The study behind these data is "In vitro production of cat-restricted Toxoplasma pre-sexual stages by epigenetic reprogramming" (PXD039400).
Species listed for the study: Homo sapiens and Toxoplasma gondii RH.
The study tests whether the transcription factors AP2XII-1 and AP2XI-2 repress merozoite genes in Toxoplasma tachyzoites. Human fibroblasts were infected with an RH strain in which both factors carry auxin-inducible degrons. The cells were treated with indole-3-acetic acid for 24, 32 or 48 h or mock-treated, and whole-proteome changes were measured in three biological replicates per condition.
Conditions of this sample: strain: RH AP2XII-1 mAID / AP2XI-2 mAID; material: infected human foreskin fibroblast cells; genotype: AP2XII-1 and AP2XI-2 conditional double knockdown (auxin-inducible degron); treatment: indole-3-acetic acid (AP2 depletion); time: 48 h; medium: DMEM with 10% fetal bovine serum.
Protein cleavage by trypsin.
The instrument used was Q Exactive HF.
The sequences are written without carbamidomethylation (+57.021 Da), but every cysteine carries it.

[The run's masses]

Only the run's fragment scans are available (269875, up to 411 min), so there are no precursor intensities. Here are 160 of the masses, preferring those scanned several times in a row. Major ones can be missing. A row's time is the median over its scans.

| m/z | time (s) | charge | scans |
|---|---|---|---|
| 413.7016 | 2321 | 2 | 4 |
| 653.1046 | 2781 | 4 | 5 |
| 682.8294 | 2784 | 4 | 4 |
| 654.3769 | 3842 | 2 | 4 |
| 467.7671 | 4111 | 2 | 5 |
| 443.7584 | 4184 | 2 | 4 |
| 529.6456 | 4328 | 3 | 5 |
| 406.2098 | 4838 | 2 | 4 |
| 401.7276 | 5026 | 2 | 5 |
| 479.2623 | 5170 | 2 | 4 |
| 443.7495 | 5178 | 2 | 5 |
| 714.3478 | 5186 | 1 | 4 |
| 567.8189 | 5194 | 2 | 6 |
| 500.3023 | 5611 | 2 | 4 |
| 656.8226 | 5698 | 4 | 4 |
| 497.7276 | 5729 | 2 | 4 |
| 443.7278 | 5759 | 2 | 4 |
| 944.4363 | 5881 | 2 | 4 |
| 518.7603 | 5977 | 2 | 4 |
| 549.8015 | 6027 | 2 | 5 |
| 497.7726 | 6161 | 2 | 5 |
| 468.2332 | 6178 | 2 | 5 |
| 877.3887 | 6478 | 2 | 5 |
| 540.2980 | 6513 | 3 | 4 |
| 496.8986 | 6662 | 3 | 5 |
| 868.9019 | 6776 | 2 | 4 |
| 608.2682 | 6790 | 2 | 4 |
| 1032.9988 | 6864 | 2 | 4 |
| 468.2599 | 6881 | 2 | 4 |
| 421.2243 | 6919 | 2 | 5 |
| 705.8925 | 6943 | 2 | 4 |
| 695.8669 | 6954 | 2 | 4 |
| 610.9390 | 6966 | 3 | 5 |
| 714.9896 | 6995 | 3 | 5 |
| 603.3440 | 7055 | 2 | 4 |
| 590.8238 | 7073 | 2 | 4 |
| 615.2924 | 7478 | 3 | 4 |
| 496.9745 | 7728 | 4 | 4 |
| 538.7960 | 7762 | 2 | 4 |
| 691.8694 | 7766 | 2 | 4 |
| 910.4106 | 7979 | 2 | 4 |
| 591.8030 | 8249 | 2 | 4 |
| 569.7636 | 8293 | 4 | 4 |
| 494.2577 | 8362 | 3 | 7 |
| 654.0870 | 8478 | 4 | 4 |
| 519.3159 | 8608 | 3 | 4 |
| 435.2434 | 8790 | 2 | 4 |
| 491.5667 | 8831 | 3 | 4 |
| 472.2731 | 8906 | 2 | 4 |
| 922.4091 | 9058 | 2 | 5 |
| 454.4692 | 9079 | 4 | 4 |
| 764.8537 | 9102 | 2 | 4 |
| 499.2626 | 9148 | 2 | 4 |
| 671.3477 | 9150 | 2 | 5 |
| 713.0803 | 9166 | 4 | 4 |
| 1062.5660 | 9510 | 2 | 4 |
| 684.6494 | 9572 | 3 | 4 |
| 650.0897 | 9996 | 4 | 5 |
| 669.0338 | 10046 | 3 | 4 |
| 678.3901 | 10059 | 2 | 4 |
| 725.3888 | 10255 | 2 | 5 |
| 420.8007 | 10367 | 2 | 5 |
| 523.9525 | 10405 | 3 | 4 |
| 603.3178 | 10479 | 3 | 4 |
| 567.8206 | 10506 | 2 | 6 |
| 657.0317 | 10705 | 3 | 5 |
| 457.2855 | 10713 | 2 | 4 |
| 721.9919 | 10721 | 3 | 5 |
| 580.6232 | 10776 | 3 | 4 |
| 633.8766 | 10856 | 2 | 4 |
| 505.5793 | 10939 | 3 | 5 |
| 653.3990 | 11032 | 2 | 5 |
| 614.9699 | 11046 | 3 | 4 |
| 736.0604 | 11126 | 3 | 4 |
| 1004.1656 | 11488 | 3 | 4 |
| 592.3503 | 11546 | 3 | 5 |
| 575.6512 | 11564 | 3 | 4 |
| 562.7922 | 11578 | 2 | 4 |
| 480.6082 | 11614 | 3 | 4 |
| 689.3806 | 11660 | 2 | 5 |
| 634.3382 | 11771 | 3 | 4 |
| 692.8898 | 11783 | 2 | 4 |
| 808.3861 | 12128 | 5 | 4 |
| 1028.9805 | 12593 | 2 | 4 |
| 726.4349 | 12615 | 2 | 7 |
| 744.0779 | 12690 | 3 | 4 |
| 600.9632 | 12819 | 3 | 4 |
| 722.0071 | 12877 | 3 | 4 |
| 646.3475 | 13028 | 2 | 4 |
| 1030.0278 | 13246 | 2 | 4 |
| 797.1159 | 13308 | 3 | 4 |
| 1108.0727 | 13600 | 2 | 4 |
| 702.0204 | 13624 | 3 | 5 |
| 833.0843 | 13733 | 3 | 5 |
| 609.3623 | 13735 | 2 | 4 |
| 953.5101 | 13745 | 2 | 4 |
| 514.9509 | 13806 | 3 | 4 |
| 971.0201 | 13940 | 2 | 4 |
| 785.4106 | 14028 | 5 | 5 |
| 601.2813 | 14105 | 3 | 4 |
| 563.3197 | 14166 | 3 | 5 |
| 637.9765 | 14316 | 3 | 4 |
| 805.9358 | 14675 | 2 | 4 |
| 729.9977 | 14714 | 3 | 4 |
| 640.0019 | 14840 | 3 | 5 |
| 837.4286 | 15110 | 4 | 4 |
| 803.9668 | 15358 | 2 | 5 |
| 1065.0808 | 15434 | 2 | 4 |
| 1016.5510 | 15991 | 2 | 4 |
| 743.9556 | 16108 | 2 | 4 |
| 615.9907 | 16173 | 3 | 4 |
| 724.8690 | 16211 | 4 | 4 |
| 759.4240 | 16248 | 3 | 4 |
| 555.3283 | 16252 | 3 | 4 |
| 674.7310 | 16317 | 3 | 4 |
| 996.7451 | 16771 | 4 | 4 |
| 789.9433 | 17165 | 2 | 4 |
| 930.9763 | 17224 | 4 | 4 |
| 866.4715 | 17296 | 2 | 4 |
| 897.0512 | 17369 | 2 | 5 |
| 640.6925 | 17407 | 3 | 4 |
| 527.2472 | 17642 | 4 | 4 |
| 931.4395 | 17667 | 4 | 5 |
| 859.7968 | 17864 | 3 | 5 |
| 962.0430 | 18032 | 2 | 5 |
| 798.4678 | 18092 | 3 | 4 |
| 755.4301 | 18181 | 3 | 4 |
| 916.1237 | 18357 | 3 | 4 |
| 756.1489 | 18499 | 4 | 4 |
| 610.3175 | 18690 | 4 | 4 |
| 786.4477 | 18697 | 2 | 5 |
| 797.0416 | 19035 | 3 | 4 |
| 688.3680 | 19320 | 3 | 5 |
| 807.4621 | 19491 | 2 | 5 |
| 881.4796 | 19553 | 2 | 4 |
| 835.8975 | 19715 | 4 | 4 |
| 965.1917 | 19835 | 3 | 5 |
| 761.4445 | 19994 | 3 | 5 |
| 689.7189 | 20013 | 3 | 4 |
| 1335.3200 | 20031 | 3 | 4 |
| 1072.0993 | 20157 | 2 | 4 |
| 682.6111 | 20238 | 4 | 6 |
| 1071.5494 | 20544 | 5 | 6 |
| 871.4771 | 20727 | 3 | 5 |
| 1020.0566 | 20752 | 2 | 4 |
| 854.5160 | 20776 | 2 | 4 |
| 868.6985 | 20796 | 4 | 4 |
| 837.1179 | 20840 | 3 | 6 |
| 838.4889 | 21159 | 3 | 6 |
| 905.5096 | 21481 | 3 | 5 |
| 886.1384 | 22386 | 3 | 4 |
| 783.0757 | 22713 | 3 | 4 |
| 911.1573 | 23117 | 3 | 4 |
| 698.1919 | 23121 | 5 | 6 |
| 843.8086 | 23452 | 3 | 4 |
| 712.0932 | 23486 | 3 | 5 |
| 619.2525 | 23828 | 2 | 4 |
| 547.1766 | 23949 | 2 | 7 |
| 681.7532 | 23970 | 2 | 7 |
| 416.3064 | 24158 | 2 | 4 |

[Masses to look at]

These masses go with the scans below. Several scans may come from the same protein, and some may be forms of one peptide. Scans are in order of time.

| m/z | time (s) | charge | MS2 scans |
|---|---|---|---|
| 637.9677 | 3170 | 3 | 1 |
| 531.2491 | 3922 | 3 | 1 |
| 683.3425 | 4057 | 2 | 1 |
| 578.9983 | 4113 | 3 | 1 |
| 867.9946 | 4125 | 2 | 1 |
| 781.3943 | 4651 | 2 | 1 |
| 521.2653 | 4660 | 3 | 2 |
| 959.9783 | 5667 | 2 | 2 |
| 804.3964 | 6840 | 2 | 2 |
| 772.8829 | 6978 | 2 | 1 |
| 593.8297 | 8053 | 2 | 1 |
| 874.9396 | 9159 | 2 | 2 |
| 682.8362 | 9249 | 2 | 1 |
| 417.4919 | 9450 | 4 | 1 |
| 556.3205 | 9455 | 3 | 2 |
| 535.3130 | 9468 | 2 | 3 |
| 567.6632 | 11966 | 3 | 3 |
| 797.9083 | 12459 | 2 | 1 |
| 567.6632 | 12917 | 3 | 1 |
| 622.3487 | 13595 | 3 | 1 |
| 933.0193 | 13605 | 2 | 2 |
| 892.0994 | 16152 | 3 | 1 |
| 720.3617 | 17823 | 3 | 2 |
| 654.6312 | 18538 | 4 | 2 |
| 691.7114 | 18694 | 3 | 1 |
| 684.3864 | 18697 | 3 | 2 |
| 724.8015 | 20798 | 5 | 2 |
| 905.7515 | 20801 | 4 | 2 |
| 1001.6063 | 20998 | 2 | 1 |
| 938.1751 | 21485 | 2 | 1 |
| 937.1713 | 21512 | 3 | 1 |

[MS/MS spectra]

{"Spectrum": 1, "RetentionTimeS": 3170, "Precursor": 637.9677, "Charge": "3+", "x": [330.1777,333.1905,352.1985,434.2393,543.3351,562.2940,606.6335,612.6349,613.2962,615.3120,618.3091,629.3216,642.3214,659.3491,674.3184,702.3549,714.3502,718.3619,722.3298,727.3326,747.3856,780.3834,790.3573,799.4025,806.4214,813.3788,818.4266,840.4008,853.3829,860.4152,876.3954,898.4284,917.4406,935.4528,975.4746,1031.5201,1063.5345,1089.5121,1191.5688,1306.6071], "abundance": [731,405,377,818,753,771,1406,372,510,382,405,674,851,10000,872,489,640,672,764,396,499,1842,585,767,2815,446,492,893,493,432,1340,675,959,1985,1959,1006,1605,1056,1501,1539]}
Ranking: {"NTDFKDQQEFPQTSAR": "99%"}
Peak annotations: y3 = 333.1905, y4 = 434.2393, y5 = 562.2940, y6 = 659.3491, y6^2 = 330.1777, y7 = 806.4214, y8 = 935.4528, y9 = 1063.5345, y10 = 1191.5688, y11 = 1306.6071, b13^2 = 790.3573, y6-17 = 642.3214, y8-18 = 917.4406, y14-17^2 = 840.4008

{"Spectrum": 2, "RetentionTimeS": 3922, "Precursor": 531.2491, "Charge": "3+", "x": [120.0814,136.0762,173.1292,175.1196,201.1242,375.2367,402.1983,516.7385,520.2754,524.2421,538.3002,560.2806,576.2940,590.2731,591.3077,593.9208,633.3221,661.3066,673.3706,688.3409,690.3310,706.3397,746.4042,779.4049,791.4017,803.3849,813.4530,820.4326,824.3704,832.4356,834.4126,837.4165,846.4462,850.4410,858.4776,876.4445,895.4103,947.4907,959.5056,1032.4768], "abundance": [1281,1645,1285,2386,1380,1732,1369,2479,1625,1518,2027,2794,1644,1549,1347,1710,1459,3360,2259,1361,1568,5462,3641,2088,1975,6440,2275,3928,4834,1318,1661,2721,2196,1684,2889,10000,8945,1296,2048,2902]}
Ranking: {"DPSLFHAYHEGYR": "99%"}
Peak annotations: y1 = 175.1196, y5 = 661.3066, y6 = 824.3704, y7 = 895.4103, y8 = 1032.4768, y8^2 = 516.7385, y9^2 = 590.2731, y11^2 = 690.3310, F immonium = 120.0814, Y immonium = 136.0762

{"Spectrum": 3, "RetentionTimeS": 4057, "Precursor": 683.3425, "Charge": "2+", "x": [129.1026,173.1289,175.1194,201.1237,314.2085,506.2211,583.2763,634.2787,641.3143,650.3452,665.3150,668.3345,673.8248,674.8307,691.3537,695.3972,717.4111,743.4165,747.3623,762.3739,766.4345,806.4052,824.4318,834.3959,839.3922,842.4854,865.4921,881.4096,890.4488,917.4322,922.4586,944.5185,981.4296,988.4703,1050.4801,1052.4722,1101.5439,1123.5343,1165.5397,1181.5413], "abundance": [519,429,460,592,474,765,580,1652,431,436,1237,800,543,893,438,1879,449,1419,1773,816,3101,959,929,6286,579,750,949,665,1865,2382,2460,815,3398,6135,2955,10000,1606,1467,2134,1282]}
Ranking: {"SLIAM(ox)SLQTDDR": "99%"}
Peak annotations: y1 = 175.1194, y4 = 506.2211, y5 = 634.2787, y6 = 747.3623, y7 = 834.3959, y8 = 981.4296, y9 = 1052.4722, y10 = 1165.5397, y10^2 = 583.2763, b2 = 201.1237, b3 = 314.2085, y8-64 = 917.4322, y9-64 = 988.4703, a2 = 173.1289, parent-17^2 = 674.8307

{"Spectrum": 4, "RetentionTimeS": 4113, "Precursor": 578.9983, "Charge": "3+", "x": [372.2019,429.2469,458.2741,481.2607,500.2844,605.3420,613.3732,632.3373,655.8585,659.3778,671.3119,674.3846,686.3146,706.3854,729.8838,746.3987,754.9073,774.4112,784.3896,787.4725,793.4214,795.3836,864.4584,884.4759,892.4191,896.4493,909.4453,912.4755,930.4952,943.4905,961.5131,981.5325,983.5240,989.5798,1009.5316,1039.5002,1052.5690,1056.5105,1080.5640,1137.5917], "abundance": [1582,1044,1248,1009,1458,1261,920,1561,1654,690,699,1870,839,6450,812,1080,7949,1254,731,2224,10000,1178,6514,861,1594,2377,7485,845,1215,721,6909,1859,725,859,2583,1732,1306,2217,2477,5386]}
Ranking: {"ILPTSDREPLLAGPQK": "50%", "ILPTSDREPLIAGPQK": "50%"}
Mass alone cannot separate the I and L versions.
Peak annotations (first sequence): y4 = 429.2469, y5 = 500.2844, y6 = 613.3732, y12^2 = 655.8585, y13^2 = 706.3854, y14^2 = 754.9073, b8 = 912.4755, b9 = 1009.5316, y14-17^2 = 746.3987, a9 = 981.5325, internal-PTSDRE = 686.3146

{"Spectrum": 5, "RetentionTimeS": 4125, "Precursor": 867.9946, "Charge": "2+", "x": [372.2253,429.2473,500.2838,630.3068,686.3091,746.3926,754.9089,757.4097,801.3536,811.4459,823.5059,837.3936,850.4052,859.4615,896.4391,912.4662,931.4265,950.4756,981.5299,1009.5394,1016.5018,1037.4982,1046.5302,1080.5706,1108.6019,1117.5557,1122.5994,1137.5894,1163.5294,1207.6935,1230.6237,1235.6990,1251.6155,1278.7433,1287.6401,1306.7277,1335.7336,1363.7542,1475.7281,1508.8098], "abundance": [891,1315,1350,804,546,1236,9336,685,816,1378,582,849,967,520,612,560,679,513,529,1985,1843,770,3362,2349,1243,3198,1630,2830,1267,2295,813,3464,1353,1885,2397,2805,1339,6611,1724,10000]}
Ranking: {"ILPTSDREPLLAGPQK": "50%", "ILPTSDREPLIAGPQK": "50%"}
Mass alone cannot separate the I and L versions.
Peak annotations (first sequence): y3 = 372.2253, y4 = 429.2473, y5 = 500.2838, y8 = 823.5059, y14 = 1508.8098, y14^2 = 754.9089, y15^2 = 811.4459, b8 = 912.4662, b9 = 1009.5394, b11 = 1235.6990, b12 = 1306.7277, b13 = 1363.7542, y14-17^2 = 746.3926, a12 = 1278.7433, internal-PTSDRE = 686.3091

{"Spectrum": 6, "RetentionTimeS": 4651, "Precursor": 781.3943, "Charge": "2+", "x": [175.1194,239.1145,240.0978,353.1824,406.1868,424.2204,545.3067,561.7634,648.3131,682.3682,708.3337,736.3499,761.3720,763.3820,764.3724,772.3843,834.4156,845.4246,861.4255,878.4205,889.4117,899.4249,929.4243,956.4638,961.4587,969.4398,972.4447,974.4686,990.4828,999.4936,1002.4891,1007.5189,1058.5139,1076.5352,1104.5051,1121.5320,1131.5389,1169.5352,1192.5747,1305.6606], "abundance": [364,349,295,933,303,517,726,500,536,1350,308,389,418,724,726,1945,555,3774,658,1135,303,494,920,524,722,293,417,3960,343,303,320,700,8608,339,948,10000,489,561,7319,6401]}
Ranking: {"QQLAFEYHQLER": "99%"}
Peak annotations: y1 = 175.1194, y4 = 545.3067, y5 = 682.3682, y6 = 845.4246, y7 = 974.4686, y8 = 1121.5320, y9 = 1192.5747, y10 = 1305.6606, y7-18 = 956.4638, y8-17 = 1104.5051, b2-18 = 239.1145, b2-17 = 240.0978, b3-17 = 353.1824, b4-17 = 424.2204, parent-18^2 = 772.3843

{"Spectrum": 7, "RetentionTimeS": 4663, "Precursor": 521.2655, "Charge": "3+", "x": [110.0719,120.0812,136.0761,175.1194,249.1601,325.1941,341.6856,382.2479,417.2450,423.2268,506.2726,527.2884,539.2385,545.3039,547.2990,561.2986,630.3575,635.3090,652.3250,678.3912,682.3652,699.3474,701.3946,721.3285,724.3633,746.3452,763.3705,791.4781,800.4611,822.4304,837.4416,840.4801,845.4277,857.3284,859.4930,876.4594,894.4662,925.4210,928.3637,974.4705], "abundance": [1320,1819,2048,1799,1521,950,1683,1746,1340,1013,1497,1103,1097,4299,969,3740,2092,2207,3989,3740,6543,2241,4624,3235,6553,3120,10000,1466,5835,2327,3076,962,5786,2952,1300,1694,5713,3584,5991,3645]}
Same neutral mass as scan 6, at another charge and at about the same time. Shared peaks include scan 6's y1, y4, y5, y6 and y7.
Ranking: {"QQLAFEYHQLER": "99%"}
Peak annotations: y1 = 175.1194, y3 = 417.2450, y4 = 545.3039, y5 = 682.3652, y5^2 = 341.6856, y6 = 845.4277, y7 = 974.4705, b6-18 = 699.3474, H immonium = 110.0719, F immonium = 120.0812, Y immonium = 136.0761

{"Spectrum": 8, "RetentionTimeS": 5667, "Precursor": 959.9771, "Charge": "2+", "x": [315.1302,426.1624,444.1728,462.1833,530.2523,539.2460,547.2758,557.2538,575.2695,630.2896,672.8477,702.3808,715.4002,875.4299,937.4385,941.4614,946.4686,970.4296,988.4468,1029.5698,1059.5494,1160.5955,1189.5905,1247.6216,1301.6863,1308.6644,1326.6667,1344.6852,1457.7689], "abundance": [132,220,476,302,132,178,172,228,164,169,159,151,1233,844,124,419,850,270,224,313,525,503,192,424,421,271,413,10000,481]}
Ranking: {"SSGTEIPSTLACPSSSPLK": "90%"}
Peak annotations: y7 = 715.4002, y8 = 875.4299, y9 = 946.4686, y10 = 1059.5494, y11 = 1160.5955, y12 = 1247.6216, y13 = 1344.6852, y13^2 = 672.8477, y14 = 1457.7689, b5 = 462.1833, b6 = 575.2695, y13-18 = 1326.6667, b4-18 = 315.1302, b5-18 = 444.1728, b6-18 = 557.2538, a6 = 547.2758, internal-PSTLAC = 630.2896

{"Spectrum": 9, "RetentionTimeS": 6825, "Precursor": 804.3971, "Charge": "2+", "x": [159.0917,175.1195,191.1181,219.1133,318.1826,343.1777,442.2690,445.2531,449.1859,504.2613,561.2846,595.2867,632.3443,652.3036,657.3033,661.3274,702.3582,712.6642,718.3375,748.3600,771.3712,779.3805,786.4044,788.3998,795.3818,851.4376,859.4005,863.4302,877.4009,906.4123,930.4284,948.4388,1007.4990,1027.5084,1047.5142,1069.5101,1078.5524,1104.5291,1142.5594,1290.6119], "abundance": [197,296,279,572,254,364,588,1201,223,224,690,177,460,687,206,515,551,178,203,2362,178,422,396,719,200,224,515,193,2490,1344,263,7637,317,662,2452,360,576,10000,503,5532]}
Ranking: {"AFVWGVAESTDAAQR": "99%"}
Peak annotations: y1 = 175.1195, y4 = 445.2531, y6 = 661.3274, y7 = 748.3600, y8 = 877.4009, y9 = 948.4388, y10 = 1047.5142, y11 = 1104.5291, y12 = 1290.6119, b2 = 219.1133, b3 = 318.1826, b4 = 504.2613, b5 = 561.2846, y8-18 = 859.4005, y9-18 = 930.4284, a2 = 191.1181, internal-VWG = 343.1777, W immonium = 159.0917

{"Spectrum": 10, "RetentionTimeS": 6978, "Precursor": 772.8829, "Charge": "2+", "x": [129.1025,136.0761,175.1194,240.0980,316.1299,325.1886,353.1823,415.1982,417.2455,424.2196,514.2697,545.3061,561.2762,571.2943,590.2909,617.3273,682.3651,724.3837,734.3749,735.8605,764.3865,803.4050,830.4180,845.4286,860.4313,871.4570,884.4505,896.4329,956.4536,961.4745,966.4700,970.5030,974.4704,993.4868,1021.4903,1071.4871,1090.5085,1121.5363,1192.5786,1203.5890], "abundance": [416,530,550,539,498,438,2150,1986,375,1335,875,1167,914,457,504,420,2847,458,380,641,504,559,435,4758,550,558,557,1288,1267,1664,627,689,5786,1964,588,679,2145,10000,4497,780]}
Compared with scan 6, this peptide measures about 17.02 Da lighter. The peaks in common include scan 6's y1, y4, y5, y6, y7, y8 and y9.
Ranking: {"(pyro)-QQLAFEYHQLER": "99%"}
Peak annotations: y1 = 175.1194, y3 = 417.2455, y4 = 545.3061, y5 = 682.3651, y6 = 845.4286, y7 = 974.4704, y8 = 1121.5363, y8^2 = 561.2762, y9 = 1192.5786, b2 = 240.0980, b3 = 353.1823, b4 = 424.2196, b5 = 571.2943, y7-18 = 956.4536, a3 = 325.1886, Y immonium = 136.0761

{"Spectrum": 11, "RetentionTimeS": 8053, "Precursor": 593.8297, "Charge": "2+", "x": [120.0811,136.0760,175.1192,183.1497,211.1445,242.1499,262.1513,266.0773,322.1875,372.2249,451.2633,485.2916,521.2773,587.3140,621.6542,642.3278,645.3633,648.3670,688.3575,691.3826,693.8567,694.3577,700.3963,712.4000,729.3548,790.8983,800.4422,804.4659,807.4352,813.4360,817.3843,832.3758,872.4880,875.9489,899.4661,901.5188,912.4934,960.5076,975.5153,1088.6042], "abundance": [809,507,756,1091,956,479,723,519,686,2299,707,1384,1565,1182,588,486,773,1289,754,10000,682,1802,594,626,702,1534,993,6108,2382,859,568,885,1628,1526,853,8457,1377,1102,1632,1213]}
Ranking: {"DGLPLVATCLK": "90%"}
Peak annotations: y4 = 521.2773, y6 = 691.3826, y7 = 804.4659, y8 = 901.5188, y8^2 = 451.2633, b7-18 = 648.3670, internal-LP-28 = 183.1497, internal-LP = 211.1445, internal-PLVATC = 642.3278

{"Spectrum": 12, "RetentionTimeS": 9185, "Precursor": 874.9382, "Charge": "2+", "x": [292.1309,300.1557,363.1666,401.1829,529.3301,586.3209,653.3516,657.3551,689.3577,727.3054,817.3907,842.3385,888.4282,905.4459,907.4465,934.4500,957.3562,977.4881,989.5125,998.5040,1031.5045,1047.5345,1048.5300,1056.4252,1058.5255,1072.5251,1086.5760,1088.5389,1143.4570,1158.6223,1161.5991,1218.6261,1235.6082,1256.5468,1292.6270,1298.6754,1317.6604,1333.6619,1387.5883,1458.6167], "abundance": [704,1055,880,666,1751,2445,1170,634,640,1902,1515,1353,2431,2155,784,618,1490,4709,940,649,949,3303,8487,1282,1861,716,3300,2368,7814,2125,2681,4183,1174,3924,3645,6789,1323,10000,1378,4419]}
Ranking: {"GVEGIGFSLACAPENVK via the M+1 peak": "90%"}
Peak annotations: y5 = 586.3209, y6 = 657.3551, y7 = 817.3907, y8 = 888.4282, y10 = 1088.5389, y11 = 1235.6082, y12 = 1292.6270

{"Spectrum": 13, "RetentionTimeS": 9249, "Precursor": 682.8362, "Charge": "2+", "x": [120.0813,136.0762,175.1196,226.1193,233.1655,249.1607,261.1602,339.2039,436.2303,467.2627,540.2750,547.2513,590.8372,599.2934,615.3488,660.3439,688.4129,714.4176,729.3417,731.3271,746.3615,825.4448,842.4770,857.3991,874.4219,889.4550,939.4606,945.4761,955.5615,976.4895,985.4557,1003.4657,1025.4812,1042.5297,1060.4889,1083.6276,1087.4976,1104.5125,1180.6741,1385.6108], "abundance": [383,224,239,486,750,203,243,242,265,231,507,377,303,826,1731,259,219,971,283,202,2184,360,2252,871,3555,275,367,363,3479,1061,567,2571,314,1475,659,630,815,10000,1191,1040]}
Ranking: {"FITEQFYNFR": "99%"}
Peak annotations: y1 = 175.1196, y3 = 436.2303, y4 = 599.2934, y5 = 746.3615, y6 = 874.4219, y7 = 1003.4657, y8 = 1104.5125, b2 = 261.1602, y5-17 = 729.3417, y6-17 = 857.3991, y7-18 = 985.4557, b8-18 = 1025.4812, a2 = 233.1655, F immonium = 120.0813, Y immonium = 136.0762
Probable second peptide in the scan: ALPQIQVPTELR (2+), giving y5 = 615.3488, y6 = 714.4176, y7 = 842.4770, y8 = 955.5615, y10 = 1180.6741

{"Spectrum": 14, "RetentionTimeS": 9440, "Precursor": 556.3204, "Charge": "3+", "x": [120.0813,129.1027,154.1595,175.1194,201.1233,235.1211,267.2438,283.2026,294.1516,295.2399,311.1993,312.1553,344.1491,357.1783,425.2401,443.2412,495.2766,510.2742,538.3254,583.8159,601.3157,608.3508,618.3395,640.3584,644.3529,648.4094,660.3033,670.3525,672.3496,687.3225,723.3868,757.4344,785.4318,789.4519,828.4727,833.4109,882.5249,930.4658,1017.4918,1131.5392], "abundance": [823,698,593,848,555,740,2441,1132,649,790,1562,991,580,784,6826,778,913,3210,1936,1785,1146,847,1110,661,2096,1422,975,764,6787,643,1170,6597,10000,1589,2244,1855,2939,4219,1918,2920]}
Ranking: {"RPFEAAIPHFILQK": "90%"}
Peak annotations: y5 = 648.4094, y7 = 882.5249, b3^2 = 201.1233, b5 = 601.3157, b6 = 672.3496, b7 = 785.4318, b9^2 = 510.2742, b10^2 = 583.8159, b11^2 = 640.3584, y1-18 = 129.1027, a6 = 644.3529, a7 = 757.4344, internal-IPHF = 495.2766, F immonium = 120.0813

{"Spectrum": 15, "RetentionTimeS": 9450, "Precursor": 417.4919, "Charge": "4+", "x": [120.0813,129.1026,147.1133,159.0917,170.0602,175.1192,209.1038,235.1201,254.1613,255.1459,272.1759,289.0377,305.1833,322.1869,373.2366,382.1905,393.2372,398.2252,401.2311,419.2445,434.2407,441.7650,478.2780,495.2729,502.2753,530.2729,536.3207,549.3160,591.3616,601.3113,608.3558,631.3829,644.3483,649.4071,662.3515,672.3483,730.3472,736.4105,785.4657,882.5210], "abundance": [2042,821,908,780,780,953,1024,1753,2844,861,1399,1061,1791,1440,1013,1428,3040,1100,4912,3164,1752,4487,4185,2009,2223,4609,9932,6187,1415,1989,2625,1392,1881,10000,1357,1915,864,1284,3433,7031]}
The same neutral mass as scan 14, in a different charge state and at about the same time. Shared peaks include that scan's b5, b6 and y7.
Ranking: {"RPFEAAIPHFILQK": "99%"}
Peak annotations: y1 = 147.1133, y6 = 785.4657, y6^2 = 393.2372, y7 = 882.5210, y7^2 = 441.7650, b2 = 254.1613, b3 = 401.2311, b4 = 530.2729, b5 = 601.3113, b6 = 672.3483, y1-18 = 129.1026, y5-17 = 631.3829, a3 = 373.2366, a4 = 502.2753, a6 = 644.3483, internal-PHF = 382.1905, internal-AIPH = 419.2445, internal-IPHF = 495.2729, internal-PHFIL = 608.3558, internal-PHFILQ = 736.4105, F immonium = 120.0813

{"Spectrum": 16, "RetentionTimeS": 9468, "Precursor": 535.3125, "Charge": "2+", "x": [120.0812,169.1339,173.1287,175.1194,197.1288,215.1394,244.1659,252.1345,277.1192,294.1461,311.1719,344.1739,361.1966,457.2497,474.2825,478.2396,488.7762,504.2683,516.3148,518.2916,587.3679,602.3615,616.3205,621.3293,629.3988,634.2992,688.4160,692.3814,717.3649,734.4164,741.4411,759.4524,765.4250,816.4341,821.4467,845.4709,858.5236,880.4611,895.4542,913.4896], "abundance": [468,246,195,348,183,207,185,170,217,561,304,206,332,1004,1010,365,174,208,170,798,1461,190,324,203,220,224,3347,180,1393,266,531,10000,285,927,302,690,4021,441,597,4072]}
Ranking: {"NPVATLLWR": "99%"}
Peak annotations: y1 = 175.1194, y2 = 361.1966, y3 = 474.2825, y4 = 587.3679, y5 = 688.4160, y6 = 759.4524, y7 = 858.5236, b3 = 311.1719, y2-17 = 344.1739, y6-18 = 741.4411, b3-17 = 294.1461, internal-PV-28 = 169.1339, internal-PV = 197.1288, internal-TL = 215.1394

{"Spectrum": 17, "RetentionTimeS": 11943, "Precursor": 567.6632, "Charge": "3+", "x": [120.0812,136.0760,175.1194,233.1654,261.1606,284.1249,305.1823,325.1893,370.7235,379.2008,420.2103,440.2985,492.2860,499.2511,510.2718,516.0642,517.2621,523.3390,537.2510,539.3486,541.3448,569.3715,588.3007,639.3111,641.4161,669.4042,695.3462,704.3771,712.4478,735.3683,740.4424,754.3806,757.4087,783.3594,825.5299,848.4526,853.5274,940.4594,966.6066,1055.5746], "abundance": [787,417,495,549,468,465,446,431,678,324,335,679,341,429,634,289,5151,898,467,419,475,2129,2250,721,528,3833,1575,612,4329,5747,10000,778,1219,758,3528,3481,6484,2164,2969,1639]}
Ranking: {"RGLLTQALLFAPDASK": "99%"}
Peak annotations: y3 = 305.1823, y4 = 420.2103, y5 = 517.2621, y6 = 588.3007, y7 = 735.3683, y8 = 848.4526, b4 = 440.2985, b5 = 541.3448, b6 = 669.4042, b7 = 740.4424, b7^2 = 370.7235, b8 = 853.5274, b9 = 966.6066, y5-18 = 499.2511, b5-18 = 523.3390, a7 = 712.4478, a8 = 825.5299, internal-LF-28 = 233.1654, internal-LF = 261.1606, internal-APD = 284.1249, F immonium = 120.0812

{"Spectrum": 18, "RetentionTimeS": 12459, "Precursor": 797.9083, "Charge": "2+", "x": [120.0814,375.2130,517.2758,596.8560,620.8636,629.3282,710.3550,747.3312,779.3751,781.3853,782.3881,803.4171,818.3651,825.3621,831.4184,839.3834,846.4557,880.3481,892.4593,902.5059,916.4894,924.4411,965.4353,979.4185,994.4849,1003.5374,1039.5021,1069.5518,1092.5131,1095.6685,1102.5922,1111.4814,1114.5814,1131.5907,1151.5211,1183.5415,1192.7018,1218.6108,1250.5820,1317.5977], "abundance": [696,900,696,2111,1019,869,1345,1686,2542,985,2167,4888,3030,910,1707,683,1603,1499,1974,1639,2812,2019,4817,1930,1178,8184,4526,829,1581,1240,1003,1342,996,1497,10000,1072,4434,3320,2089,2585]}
Ranking: {"IDFSQSLGNWASIR via the M+1 peak": "90%"}
Peak annotations: y7 = 803.4171, y8 = 916.4894, y9 = 1003.5374, y10 = 1131.5907, y11 = 1218.6108, y10-17 = 1114.5814, F immonium = 120.0814

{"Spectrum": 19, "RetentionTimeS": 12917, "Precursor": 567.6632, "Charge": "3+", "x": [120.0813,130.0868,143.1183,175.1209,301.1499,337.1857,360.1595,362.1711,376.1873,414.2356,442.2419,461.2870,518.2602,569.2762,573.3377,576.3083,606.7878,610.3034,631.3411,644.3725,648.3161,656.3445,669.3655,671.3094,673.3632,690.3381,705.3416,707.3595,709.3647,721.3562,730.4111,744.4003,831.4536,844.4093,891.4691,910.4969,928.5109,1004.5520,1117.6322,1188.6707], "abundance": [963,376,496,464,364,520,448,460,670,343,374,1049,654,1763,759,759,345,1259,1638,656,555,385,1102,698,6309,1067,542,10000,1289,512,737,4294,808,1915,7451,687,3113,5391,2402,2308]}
Ranking: {"GLLTQALLFAPDASKR": "99%"}
Peak annotations: y1 = 175.1209, y4 = 461.2870, y5 = 576.3083, y6 = 673.3632, y6^2 = 337.1857, y7 = 744.4003, y8 = 891.4691, y9 = 1004.5520, y10 = 1117.6322, y11 = 1188.6707, y6-17 = 656.3445, a2 = 143.1183, internal-TQA = 301.1499, internal-LTQA = 414.2356, F immonium = 120.0813
Probable second peptide in the scan: AVFVDLEPTVIDEVR (3+), giving y4 = 518.2602, y5 = 631.3411, y6 = 730.4111, y7 = 831.4536, y8 = 928.5109

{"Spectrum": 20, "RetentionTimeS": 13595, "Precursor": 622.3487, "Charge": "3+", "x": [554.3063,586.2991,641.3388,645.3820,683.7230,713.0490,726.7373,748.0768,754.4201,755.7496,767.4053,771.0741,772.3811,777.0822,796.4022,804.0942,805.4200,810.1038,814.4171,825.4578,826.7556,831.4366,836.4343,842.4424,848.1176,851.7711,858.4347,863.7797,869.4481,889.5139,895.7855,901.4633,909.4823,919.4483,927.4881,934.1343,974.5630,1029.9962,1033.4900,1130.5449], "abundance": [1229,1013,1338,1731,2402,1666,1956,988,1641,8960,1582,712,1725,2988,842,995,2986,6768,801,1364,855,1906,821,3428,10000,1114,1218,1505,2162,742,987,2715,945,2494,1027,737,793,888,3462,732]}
Ranking: {"LFHLDSTLLALSPNAPR": "90%"}
Peak annotations: y5 = 554.3063, y6 = 641.3388, y7 = 754.4201, y8 = 825.4578, b7 = 814.4171, b8 = 927.4881, b7-18 = 796.4022, b8-18 = 909.4823

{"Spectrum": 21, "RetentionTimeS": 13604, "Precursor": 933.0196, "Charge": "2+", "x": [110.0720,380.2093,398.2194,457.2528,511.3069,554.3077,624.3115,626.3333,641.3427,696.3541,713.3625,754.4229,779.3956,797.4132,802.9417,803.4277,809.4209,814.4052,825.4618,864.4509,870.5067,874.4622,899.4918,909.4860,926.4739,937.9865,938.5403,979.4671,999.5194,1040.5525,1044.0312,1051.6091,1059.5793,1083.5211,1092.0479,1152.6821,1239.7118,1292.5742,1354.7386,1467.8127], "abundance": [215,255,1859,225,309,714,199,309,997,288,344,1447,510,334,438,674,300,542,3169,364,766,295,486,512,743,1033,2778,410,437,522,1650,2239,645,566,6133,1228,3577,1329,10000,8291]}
Same neutral mass as scan 20, in a different charge state and at about the same time. Shared peaks include scan 20's b7, y5, y6, y7 and y8.
Ranking: {"LFHLDSTLLALSPNAPR": "99%"}
Peak annotations: y4 = 457.2528, y5 = 554.3077, y6 = 641.3427, y7 = 754.4229, y8 = 825.4618, y9 = 938.5403, y11 = 1152.6821, y12 = 1239.7118, y13 = 1354.7386, y14 = 1467.8127, y15^2 = 802.9417, b3 = 398.2194, b4 = 511.3069, b5 = 626.3333, b6 = 713.3625, b7 = 814.4052, y6-17 = 624.3115, b3-18 = 380.2093, b8-18 = 909.4860, H immonium = 110.0720

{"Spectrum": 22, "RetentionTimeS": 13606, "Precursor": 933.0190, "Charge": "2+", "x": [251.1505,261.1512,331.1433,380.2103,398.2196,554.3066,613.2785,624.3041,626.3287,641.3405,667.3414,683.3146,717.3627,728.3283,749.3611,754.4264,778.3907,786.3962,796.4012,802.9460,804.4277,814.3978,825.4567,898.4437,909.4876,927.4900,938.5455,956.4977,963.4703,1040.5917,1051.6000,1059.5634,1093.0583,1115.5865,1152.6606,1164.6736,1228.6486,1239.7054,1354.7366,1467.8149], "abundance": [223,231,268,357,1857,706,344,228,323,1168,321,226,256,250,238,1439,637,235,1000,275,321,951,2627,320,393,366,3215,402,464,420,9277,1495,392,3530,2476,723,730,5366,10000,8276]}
Same neutral mass as scan 20, at another charge and at about the same time. The peaks in common include that scan's b7, b8, y5, y6, y7 and y8.
Ranking: {"LFHLDSTLLALSPNAPR": "99%"}
Peak annotations: y5 = 554.3066, y6 = 641.3405, y7 = 754.4264, y8 = 825.4567, y9 = 938.5455, y11 = 1152.6606, y12 = 1239.7054, y13 = 1354.7366, y14 = 1467.8149, y15^2 = 802.9460, b3 = 398.2196, b5 = 626.3287, b7 = 814.3978, b8 = 927.4900, b9 = 1040.5917, y6-17 = 624.3041, b3-18 = 380.2103, b7-18 = 796.4012, b8-18 = 909.4876, internal-HL = 251.1505

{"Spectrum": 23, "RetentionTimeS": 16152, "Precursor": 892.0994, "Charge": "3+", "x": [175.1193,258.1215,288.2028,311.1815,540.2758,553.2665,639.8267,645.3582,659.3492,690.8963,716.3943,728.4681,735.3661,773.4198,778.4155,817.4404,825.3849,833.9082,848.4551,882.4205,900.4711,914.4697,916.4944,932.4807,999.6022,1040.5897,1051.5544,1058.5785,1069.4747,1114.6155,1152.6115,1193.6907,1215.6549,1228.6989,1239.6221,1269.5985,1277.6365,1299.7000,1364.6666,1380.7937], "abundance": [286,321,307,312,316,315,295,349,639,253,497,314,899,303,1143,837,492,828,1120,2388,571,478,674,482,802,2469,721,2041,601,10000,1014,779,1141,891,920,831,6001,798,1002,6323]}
Ranking: {"QTEVFFECLDQYPTVTAIEEVR": "90%"}
Peak annotations: y1 = 175.1193, y5 = 645.3582, y6 = 716.3943, y7 = 817.4404, y10 = 1114.6155

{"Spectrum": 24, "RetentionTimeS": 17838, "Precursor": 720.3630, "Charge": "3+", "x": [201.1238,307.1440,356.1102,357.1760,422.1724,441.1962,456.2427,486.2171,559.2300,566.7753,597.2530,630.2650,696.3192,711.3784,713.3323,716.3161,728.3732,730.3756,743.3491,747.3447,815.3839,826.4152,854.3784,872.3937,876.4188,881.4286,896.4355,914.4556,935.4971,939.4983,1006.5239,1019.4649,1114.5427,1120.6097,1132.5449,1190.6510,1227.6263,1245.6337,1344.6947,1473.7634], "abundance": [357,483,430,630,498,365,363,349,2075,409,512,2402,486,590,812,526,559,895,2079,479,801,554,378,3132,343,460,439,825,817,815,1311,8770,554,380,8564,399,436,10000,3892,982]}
Ranking: {"VTEEDLQVLLFEIAHDCK": "99%"}
Peak annotations: y2 = 307.1440, y3 = 422.1724, y4 = 559.2300, y5 = 630.2650, y6 = 743.3491, y7 = 872.3937, y8 = 1019.4649, y9 = 1132.5449, y9^2 = 566.7753, y10 = 1245.6337, y11 = 1344.6947, b2 = 201.1238, b7 = 815.3839, b8 = 914.4556, y7-18 = 854.3784, y9-18 = 1114.5427, y10-18 = 1227.6263, y12-17^2 = 728.3732, b4-18 = 441.1962, b8-18 = 896.4355, internal-DLQ = 357.1760, internal-DLQV = 456.2427, internal-EDLQ = 486.2171

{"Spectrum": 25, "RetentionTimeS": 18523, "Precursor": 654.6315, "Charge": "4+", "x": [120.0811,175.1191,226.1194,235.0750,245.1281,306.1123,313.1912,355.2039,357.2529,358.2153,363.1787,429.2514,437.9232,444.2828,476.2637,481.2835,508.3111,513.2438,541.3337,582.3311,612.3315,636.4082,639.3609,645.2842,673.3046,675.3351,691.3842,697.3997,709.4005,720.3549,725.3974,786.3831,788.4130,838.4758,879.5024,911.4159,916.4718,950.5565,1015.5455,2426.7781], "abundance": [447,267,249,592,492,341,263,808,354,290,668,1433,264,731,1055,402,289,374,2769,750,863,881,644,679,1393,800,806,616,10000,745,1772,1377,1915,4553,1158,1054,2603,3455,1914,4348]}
Ranking: {"M(ox)SAPQAAITKPLTILLAGIPGAHISK": "90%"}
Peak annotations: y7 = 709.4005, y7^2 = 355.2039, y9 = 879.5024, b2 = 235.0750, b3 = 306.1123, b7 = 673.3046, b8 = 786.3831, y7-18 = 691.3842, internal-PGA = 226.1194, internal-PGAH = 363.1787, internal-PGAHI = 476.2637

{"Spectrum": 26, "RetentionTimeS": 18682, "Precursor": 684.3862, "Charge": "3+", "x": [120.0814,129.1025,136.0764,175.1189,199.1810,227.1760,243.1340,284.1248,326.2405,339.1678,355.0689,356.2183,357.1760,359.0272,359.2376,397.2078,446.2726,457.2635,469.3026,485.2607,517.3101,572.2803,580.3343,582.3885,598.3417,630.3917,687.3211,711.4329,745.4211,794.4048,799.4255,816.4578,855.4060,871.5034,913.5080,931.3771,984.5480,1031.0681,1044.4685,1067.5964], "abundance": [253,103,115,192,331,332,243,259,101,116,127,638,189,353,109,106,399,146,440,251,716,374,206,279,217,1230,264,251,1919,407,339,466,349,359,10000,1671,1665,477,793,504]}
Ranking: {"LLELIELNEAPADLASALR": "99%"}
Peak annotations: y1 = 175.1189, y3 = 359.2376, y4 = 446.2726, y5 = 517.3101, y6 = 630.3917, y7 = 745.4211, y8 = 816.4578, y9 = 913.5080, y9^2 = 457.2635, y10 = 984.5480, b2 = 227.1760, b3 = 356.2183, b4 = 469.3026, b5 = 582.3885, b6 = 711.4329, b9 = 1067.5964, y8-17 = 799.4255, a2 = 199.1810, internal-LE = 243.1340, internal-PAD = 284.1248, internal-ELN-18 = 339.1678, internal-ELN = 357.1760, internal-PADL = 397.2078, internal-ELIE = 485.2607

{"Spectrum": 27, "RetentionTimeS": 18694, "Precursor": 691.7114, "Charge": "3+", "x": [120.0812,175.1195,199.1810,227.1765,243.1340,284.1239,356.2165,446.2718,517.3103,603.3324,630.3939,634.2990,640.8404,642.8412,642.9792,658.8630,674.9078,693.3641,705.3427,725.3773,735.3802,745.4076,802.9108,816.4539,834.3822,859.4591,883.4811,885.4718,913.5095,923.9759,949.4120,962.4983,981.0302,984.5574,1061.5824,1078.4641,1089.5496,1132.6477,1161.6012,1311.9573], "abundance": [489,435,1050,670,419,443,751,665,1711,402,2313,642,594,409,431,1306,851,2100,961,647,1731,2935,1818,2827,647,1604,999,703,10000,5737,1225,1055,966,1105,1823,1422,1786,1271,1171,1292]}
Relative to scan 26, this peptide measures about 21.98 Da heavier. The peaks in common include scan 26's y1, y4, y5, y6, y7, y8, y9 and y10.
Ranking: {"LLELIELNEAPADLASALR + a sodium ion in place of a proton (+21.982 Da) (site open)": "90%"}
Peak annotations: y1 = 175.1195, y4 = 446.2718, y5 = 517.3103, y6 = 630.3939, y7 = 745.4076, y8 = 816.4539, y9 = 913.5095, y10 = 984.5574, y15^2 = 802.9108, y16^2 = 859.4591, y17^2 = 923.9759, b2 = 227.1765, b3 = 356.2165, a2 = 199.1810, internal-LE = 243.1340, internal-PAD = 284.1239

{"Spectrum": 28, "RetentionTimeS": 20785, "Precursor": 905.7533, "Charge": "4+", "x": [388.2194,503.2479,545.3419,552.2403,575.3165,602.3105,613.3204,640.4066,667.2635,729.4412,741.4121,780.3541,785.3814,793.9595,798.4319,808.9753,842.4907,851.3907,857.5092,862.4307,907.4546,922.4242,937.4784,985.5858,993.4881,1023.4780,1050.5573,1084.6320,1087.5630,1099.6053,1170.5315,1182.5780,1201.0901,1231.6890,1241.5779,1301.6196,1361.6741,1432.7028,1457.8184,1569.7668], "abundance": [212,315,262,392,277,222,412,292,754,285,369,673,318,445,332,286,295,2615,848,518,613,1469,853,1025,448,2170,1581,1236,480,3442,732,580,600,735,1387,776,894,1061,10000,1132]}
Ranking: {"DKHDASLLGLVSSVPDSSILKPEFVGAGAALVAVTR": "90%"}
Peak annotations: y5 = 545.3419, y9 = 857.5092, y11 = 985.5858, y12 = 1084.6320, y15 = 1457.8184, y22^2 = 1099.6053, b9 = 937.4784, b10 = 1050.5573, b11^2 = 575.3165, y6-18 = 640.4066, b8-18 = 862.4307, internal-PDSSIL = 613.3204

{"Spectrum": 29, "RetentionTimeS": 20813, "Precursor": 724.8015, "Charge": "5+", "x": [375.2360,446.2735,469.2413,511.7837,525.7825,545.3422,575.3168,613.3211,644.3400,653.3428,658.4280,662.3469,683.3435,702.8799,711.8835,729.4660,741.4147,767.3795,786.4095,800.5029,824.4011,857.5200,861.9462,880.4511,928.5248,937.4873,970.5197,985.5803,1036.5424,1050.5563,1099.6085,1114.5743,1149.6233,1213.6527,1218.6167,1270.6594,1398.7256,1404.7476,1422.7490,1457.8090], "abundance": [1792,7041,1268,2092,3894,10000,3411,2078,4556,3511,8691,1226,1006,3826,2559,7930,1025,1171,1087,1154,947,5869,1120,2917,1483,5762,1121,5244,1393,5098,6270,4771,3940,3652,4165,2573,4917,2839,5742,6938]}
The same neutral mass as scan 28, at another charge and at about the same time. Recurring here: that scan's b9, b10, b11^2, y5, y9, y11, y15 and y22^2.
Ranking: {"DKHDASLLGLVSSVPDSSILKPEFVGAGAALVAVTR": "90%"}
Peak annotations: y3 = 375.2360, y4 = 446.2735, y5 = 545.3422, y6 = 658.4280, y7 = 729.4660, y8 = 800.5029, y9 = 857.5200, y11 = 985.5803, y15 = 1457.8090, y22^2 = 1099.6085, b7 = 767.3795, b8 = 880.4511, b9 = 937.4873, b9^2 = 469.2413, b10 = 1050.5563, b10^2 = 525.7825, b11 = 1149.6233, b11^2 = 575.3168, b13^2 = 662.3469, b14 = 1422.7490, b14^2 = 711.8835, b13-18^2 = 653.3428, b14-18 = 1404.7476, b14-18^2 = 702.8799, internal-PDSSIL = 613.3211

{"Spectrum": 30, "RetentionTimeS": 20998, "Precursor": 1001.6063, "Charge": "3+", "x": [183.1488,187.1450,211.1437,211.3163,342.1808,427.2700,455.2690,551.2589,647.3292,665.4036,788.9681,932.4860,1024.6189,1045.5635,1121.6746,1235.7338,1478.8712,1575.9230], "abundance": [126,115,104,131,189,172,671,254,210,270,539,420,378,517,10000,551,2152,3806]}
Ranking: unidentified

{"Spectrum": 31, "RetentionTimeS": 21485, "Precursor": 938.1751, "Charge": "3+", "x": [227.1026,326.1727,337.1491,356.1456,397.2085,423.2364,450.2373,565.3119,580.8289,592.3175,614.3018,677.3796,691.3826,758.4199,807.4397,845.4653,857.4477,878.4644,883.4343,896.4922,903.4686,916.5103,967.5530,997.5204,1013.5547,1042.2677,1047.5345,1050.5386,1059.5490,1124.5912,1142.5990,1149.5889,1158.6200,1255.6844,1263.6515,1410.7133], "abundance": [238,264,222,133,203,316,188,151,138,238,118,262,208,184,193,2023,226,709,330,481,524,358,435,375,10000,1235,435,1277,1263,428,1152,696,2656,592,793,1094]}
Ranking: {"EPQLPLFAYVPEVALEPAPAGQGLFR via the M+3 peak": "90%"}
Peak annotations: y6 = 677.3796, y8 = 845.4653, y8^2 = 423.2364, y9 = 916.5103, y10 = 1013.5547, y11 = 1142.5990, b2 = 227.1026, b8 = 896.4922, b9 = 1059.5490, b10 = 1158.6200, b11 = 1255.6844, y11-18 = 1124.5912, b3-18 = 337.1491, b4-18 = 450.2373, b7-18 = 807.4397, internal-VPE = 326.1727, internal-PEVA = 397.2085, internal-PLFAY = 592.3175, internal-PLFAYV = 691.3826

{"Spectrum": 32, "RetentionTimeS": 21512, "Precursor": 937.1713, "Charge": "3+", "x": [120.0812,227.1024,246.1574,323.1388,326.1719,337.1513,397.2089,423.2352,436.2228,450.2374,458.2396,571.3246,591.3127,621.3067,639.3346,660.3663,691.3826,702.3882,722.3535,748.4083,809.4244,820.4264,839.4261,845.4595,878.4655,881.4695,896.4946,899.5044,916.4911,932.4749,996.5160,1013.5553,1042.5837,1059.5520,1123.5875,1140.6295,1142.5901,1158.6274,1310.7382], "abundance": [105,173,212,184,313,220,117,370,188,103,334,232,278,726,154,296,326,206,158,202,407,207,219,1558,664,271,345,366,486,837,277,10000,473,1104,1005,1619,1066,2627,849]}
Ranking: {"EPQLPLFAYVPEVALEPAPAGQGLFR": "90%"}
Peak annotations: y7 = 748.4083, y8 = 845.4595, y8^2 = 423.2352, y9 = 916.4911, y10 = 1013.5553, y11 = 1142.5901, b2 = 227.1024, b8 = 896.4946, b9 = 1059.5520, b10 = 1158.6274, y10-17 = 996.5160, b3-18 = 337.1513, b4-18 = 450.2374, b6-18 = 660.3663, b8-18 = 878.4655, b10-18 = 1140.6295, internal-VPE = 326.1719, internal-PEVA = 397.2089, internal-PEVALE = 639.3346, internal-PLFAYV = 691.3826, F immonium = 120.0812

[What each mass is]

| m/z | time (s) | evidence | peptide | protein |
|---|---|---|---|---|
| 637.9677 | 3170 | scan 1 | NTDFKDQQEFPQTSAR | Rhoptry protein ROP15 (A0A7J6KEX9) |
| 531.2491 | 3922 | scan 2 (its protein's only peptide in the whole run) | DPSLFHAYHEGYR | Ribosomal RNA-processing protein 8 (A0A0F7VBC4) (rests on one peptide) |
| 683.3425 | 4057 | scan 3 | SLIAM(ox)SLQTDDR | Uncharacterized protein (B6KA45) |
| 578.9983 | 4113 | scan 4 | ILPTSDREPLLAGPQK (I or L uncertain) | Rhoptry protein ROP15 (A0A7J6KEX9) |
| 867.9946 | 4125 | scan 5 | ILPTSDREPLLAGPQK (I or L uncertain) | Rhoptry protein ROP15 (A0A7J6KEX9) |
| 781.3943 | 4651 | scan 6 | QQLAFEYHQLER | Uncharacterized protein (V4ZAT8) |
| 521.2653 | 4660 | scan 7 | QQLAFEYHQLER | Uncharacterized protein (V4ZAT8) |
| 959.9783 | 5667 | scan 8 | SSGTEIPSTLACPSSSPLK | Rhoptry protein ROP15 (A0A7J6KEX9) |
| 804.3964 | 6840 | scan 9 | AFVWGVAESTDAAQR | Uncharacterized protein (B6KA45) |
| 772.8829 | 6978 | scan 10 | (pyro)-QQLAFEYHQLER | Uncharacterized protein (V4ZAT8) |
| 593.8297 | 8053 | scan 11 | DGLPLVATCLK | Uncharacterized protein (B6KA45) |
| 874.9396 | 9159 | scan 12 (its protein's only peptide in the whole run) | GVEGIGFSLACAPENVK via the M+1 peak | Ribosomal RNA-processing protein 8 (A0A0F7VBC4) (rests on one peptide) |
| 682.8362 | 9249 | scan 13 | FITEQFYNFR | Uncharacterized protein (B6KA45) |
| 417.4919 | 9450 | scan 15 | RPFEAAIPHFILQK | Rhoptry protein ROP15 (A0A7J6KEX9) |
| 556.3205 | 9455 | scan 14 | RPFEAAIPHFILQK | Rhoptry protein ROP15 (A0A7J6KEX9) |
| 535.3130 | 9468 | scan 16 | NPVATLLWR | Uncharacterized protein (B6KA45) |
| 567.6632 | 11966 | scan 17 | RGLLTQALLFAPDASK | Uncharacterized protein (B6KA45) |
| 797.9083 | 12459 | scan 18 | IDFSQSLGNWASIR via the M+1 peak | Ubiquitin carboxyl-terminal hydrolase, putative (A0A0F7UQY7) |
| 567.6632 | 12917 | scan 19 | GLLTQALLFAPDASKR | Uncharacterized protein (B6KA45) |
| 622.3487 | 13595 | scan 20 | LFHLDSTLLALSPNAPR | Uncharacterized protein (B6KA45) |
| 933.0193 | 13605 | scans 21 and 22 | LFHLDSTLLALSPNAPR | Uncharacterized protein (B6KA45) |
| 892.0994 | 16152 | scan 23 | QTEVFFECLDQYPTVTAIEEVR | Ubiquitin carboxyl-terminal hydrolase, putative (A0A0F7UQY7) |
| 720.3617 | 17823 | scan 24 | VTEEDLQVLLFEIAHDCK | Rhoptry protein ROP15 (A0A7J6KEX9) |
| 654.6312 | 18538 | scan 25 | M(ox)SAPQAAITKPLTILLAGIPGAHISK | Rhoptry protein ROP15 (A0A7J6KEX9) |
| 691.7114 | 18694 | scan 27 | LLELIELNEAPADLASALR with a sodium ion in place of a proton (+21.982 Da); the site is not settled | Uncharacterized protein (V4ZAT8) |
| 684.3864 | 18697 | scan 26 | LLELIELNEAPADLASALR | Uncharacterized protein (V4ZAT8) |
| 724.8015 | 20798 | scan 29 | DKHDASLLGLVSSVPDSSILKPEFVGAGAALVAVTR | Rhoptry protein ROP15 (A0A7J6KEX9) |
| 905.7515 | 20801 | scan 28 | DKHDASLLGLVSSVPDSSILKPEFVGAGAALVAVTR | Rhoptry protein ROP15 (A0A7J6KEX9) |
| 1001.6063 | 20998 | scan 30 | unassigned | - |
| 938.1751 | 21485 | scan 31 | EPQLPLFAYVPEVALEPAPAGQGLFR via the M+3 peak | Ubiquitin carboxyl-terminal hydrolase, putative (A0A0F7UQY7) |
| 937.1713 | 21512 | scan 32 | EPQLPLFAYVPEVALEPAPAGQGLFR | Ubiquitin carboxyl-terminal hydrolase, putative (A0A0F7UQY7) |

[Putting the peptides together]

- Scans 1, 4, 5, 8, 14, 15, 24, 25, 28 and 29: 7 peptides of Rhoptry protein ROP15 (TGRH88_008770, A0A7J6KEX9, Toxoplasma gondii). These scans cover residues 55-73, 77-112 and 147-236 of its 333 residues.
- Scans 2 and 12: 2 peptides of Ribosomal RNA-processing protein 8 (BN1205_037730, A0A0F7VBC4, Toxoplasma gondii). These scans cover residues 301-313 and 435-451 of its 532 residues.
- Scans 3, 9, 11, 13, 16, 17, 19, 20, 21 and 22: 8 peptides of Uncharacterized protein (BN1205_093810, B6KA45, Toxoplasma gondii). These scans cover residues 44-52, 107-121, 165-174, 202-224, 240-256 and 263-279 of its 315 residues.
- Scans 6, 7, 10, 26 and 27: 2 peptides of Uncharacterized protein (BN1205_060055, V4ZAT8, Toxoplasma gondii). These scans cover residues 142-153 and 163-181 of its 255 residues.
- Scans 18, 23, 31 and 32: 3 peptides of Ubiquitin carboxyl-terminal hydrolase, putative (BN1205_008735, A0A0F7UQY7, Toxoplasma gondii). These scans cover residues 86-99, 245-266 and 609-634 of its 708 residues.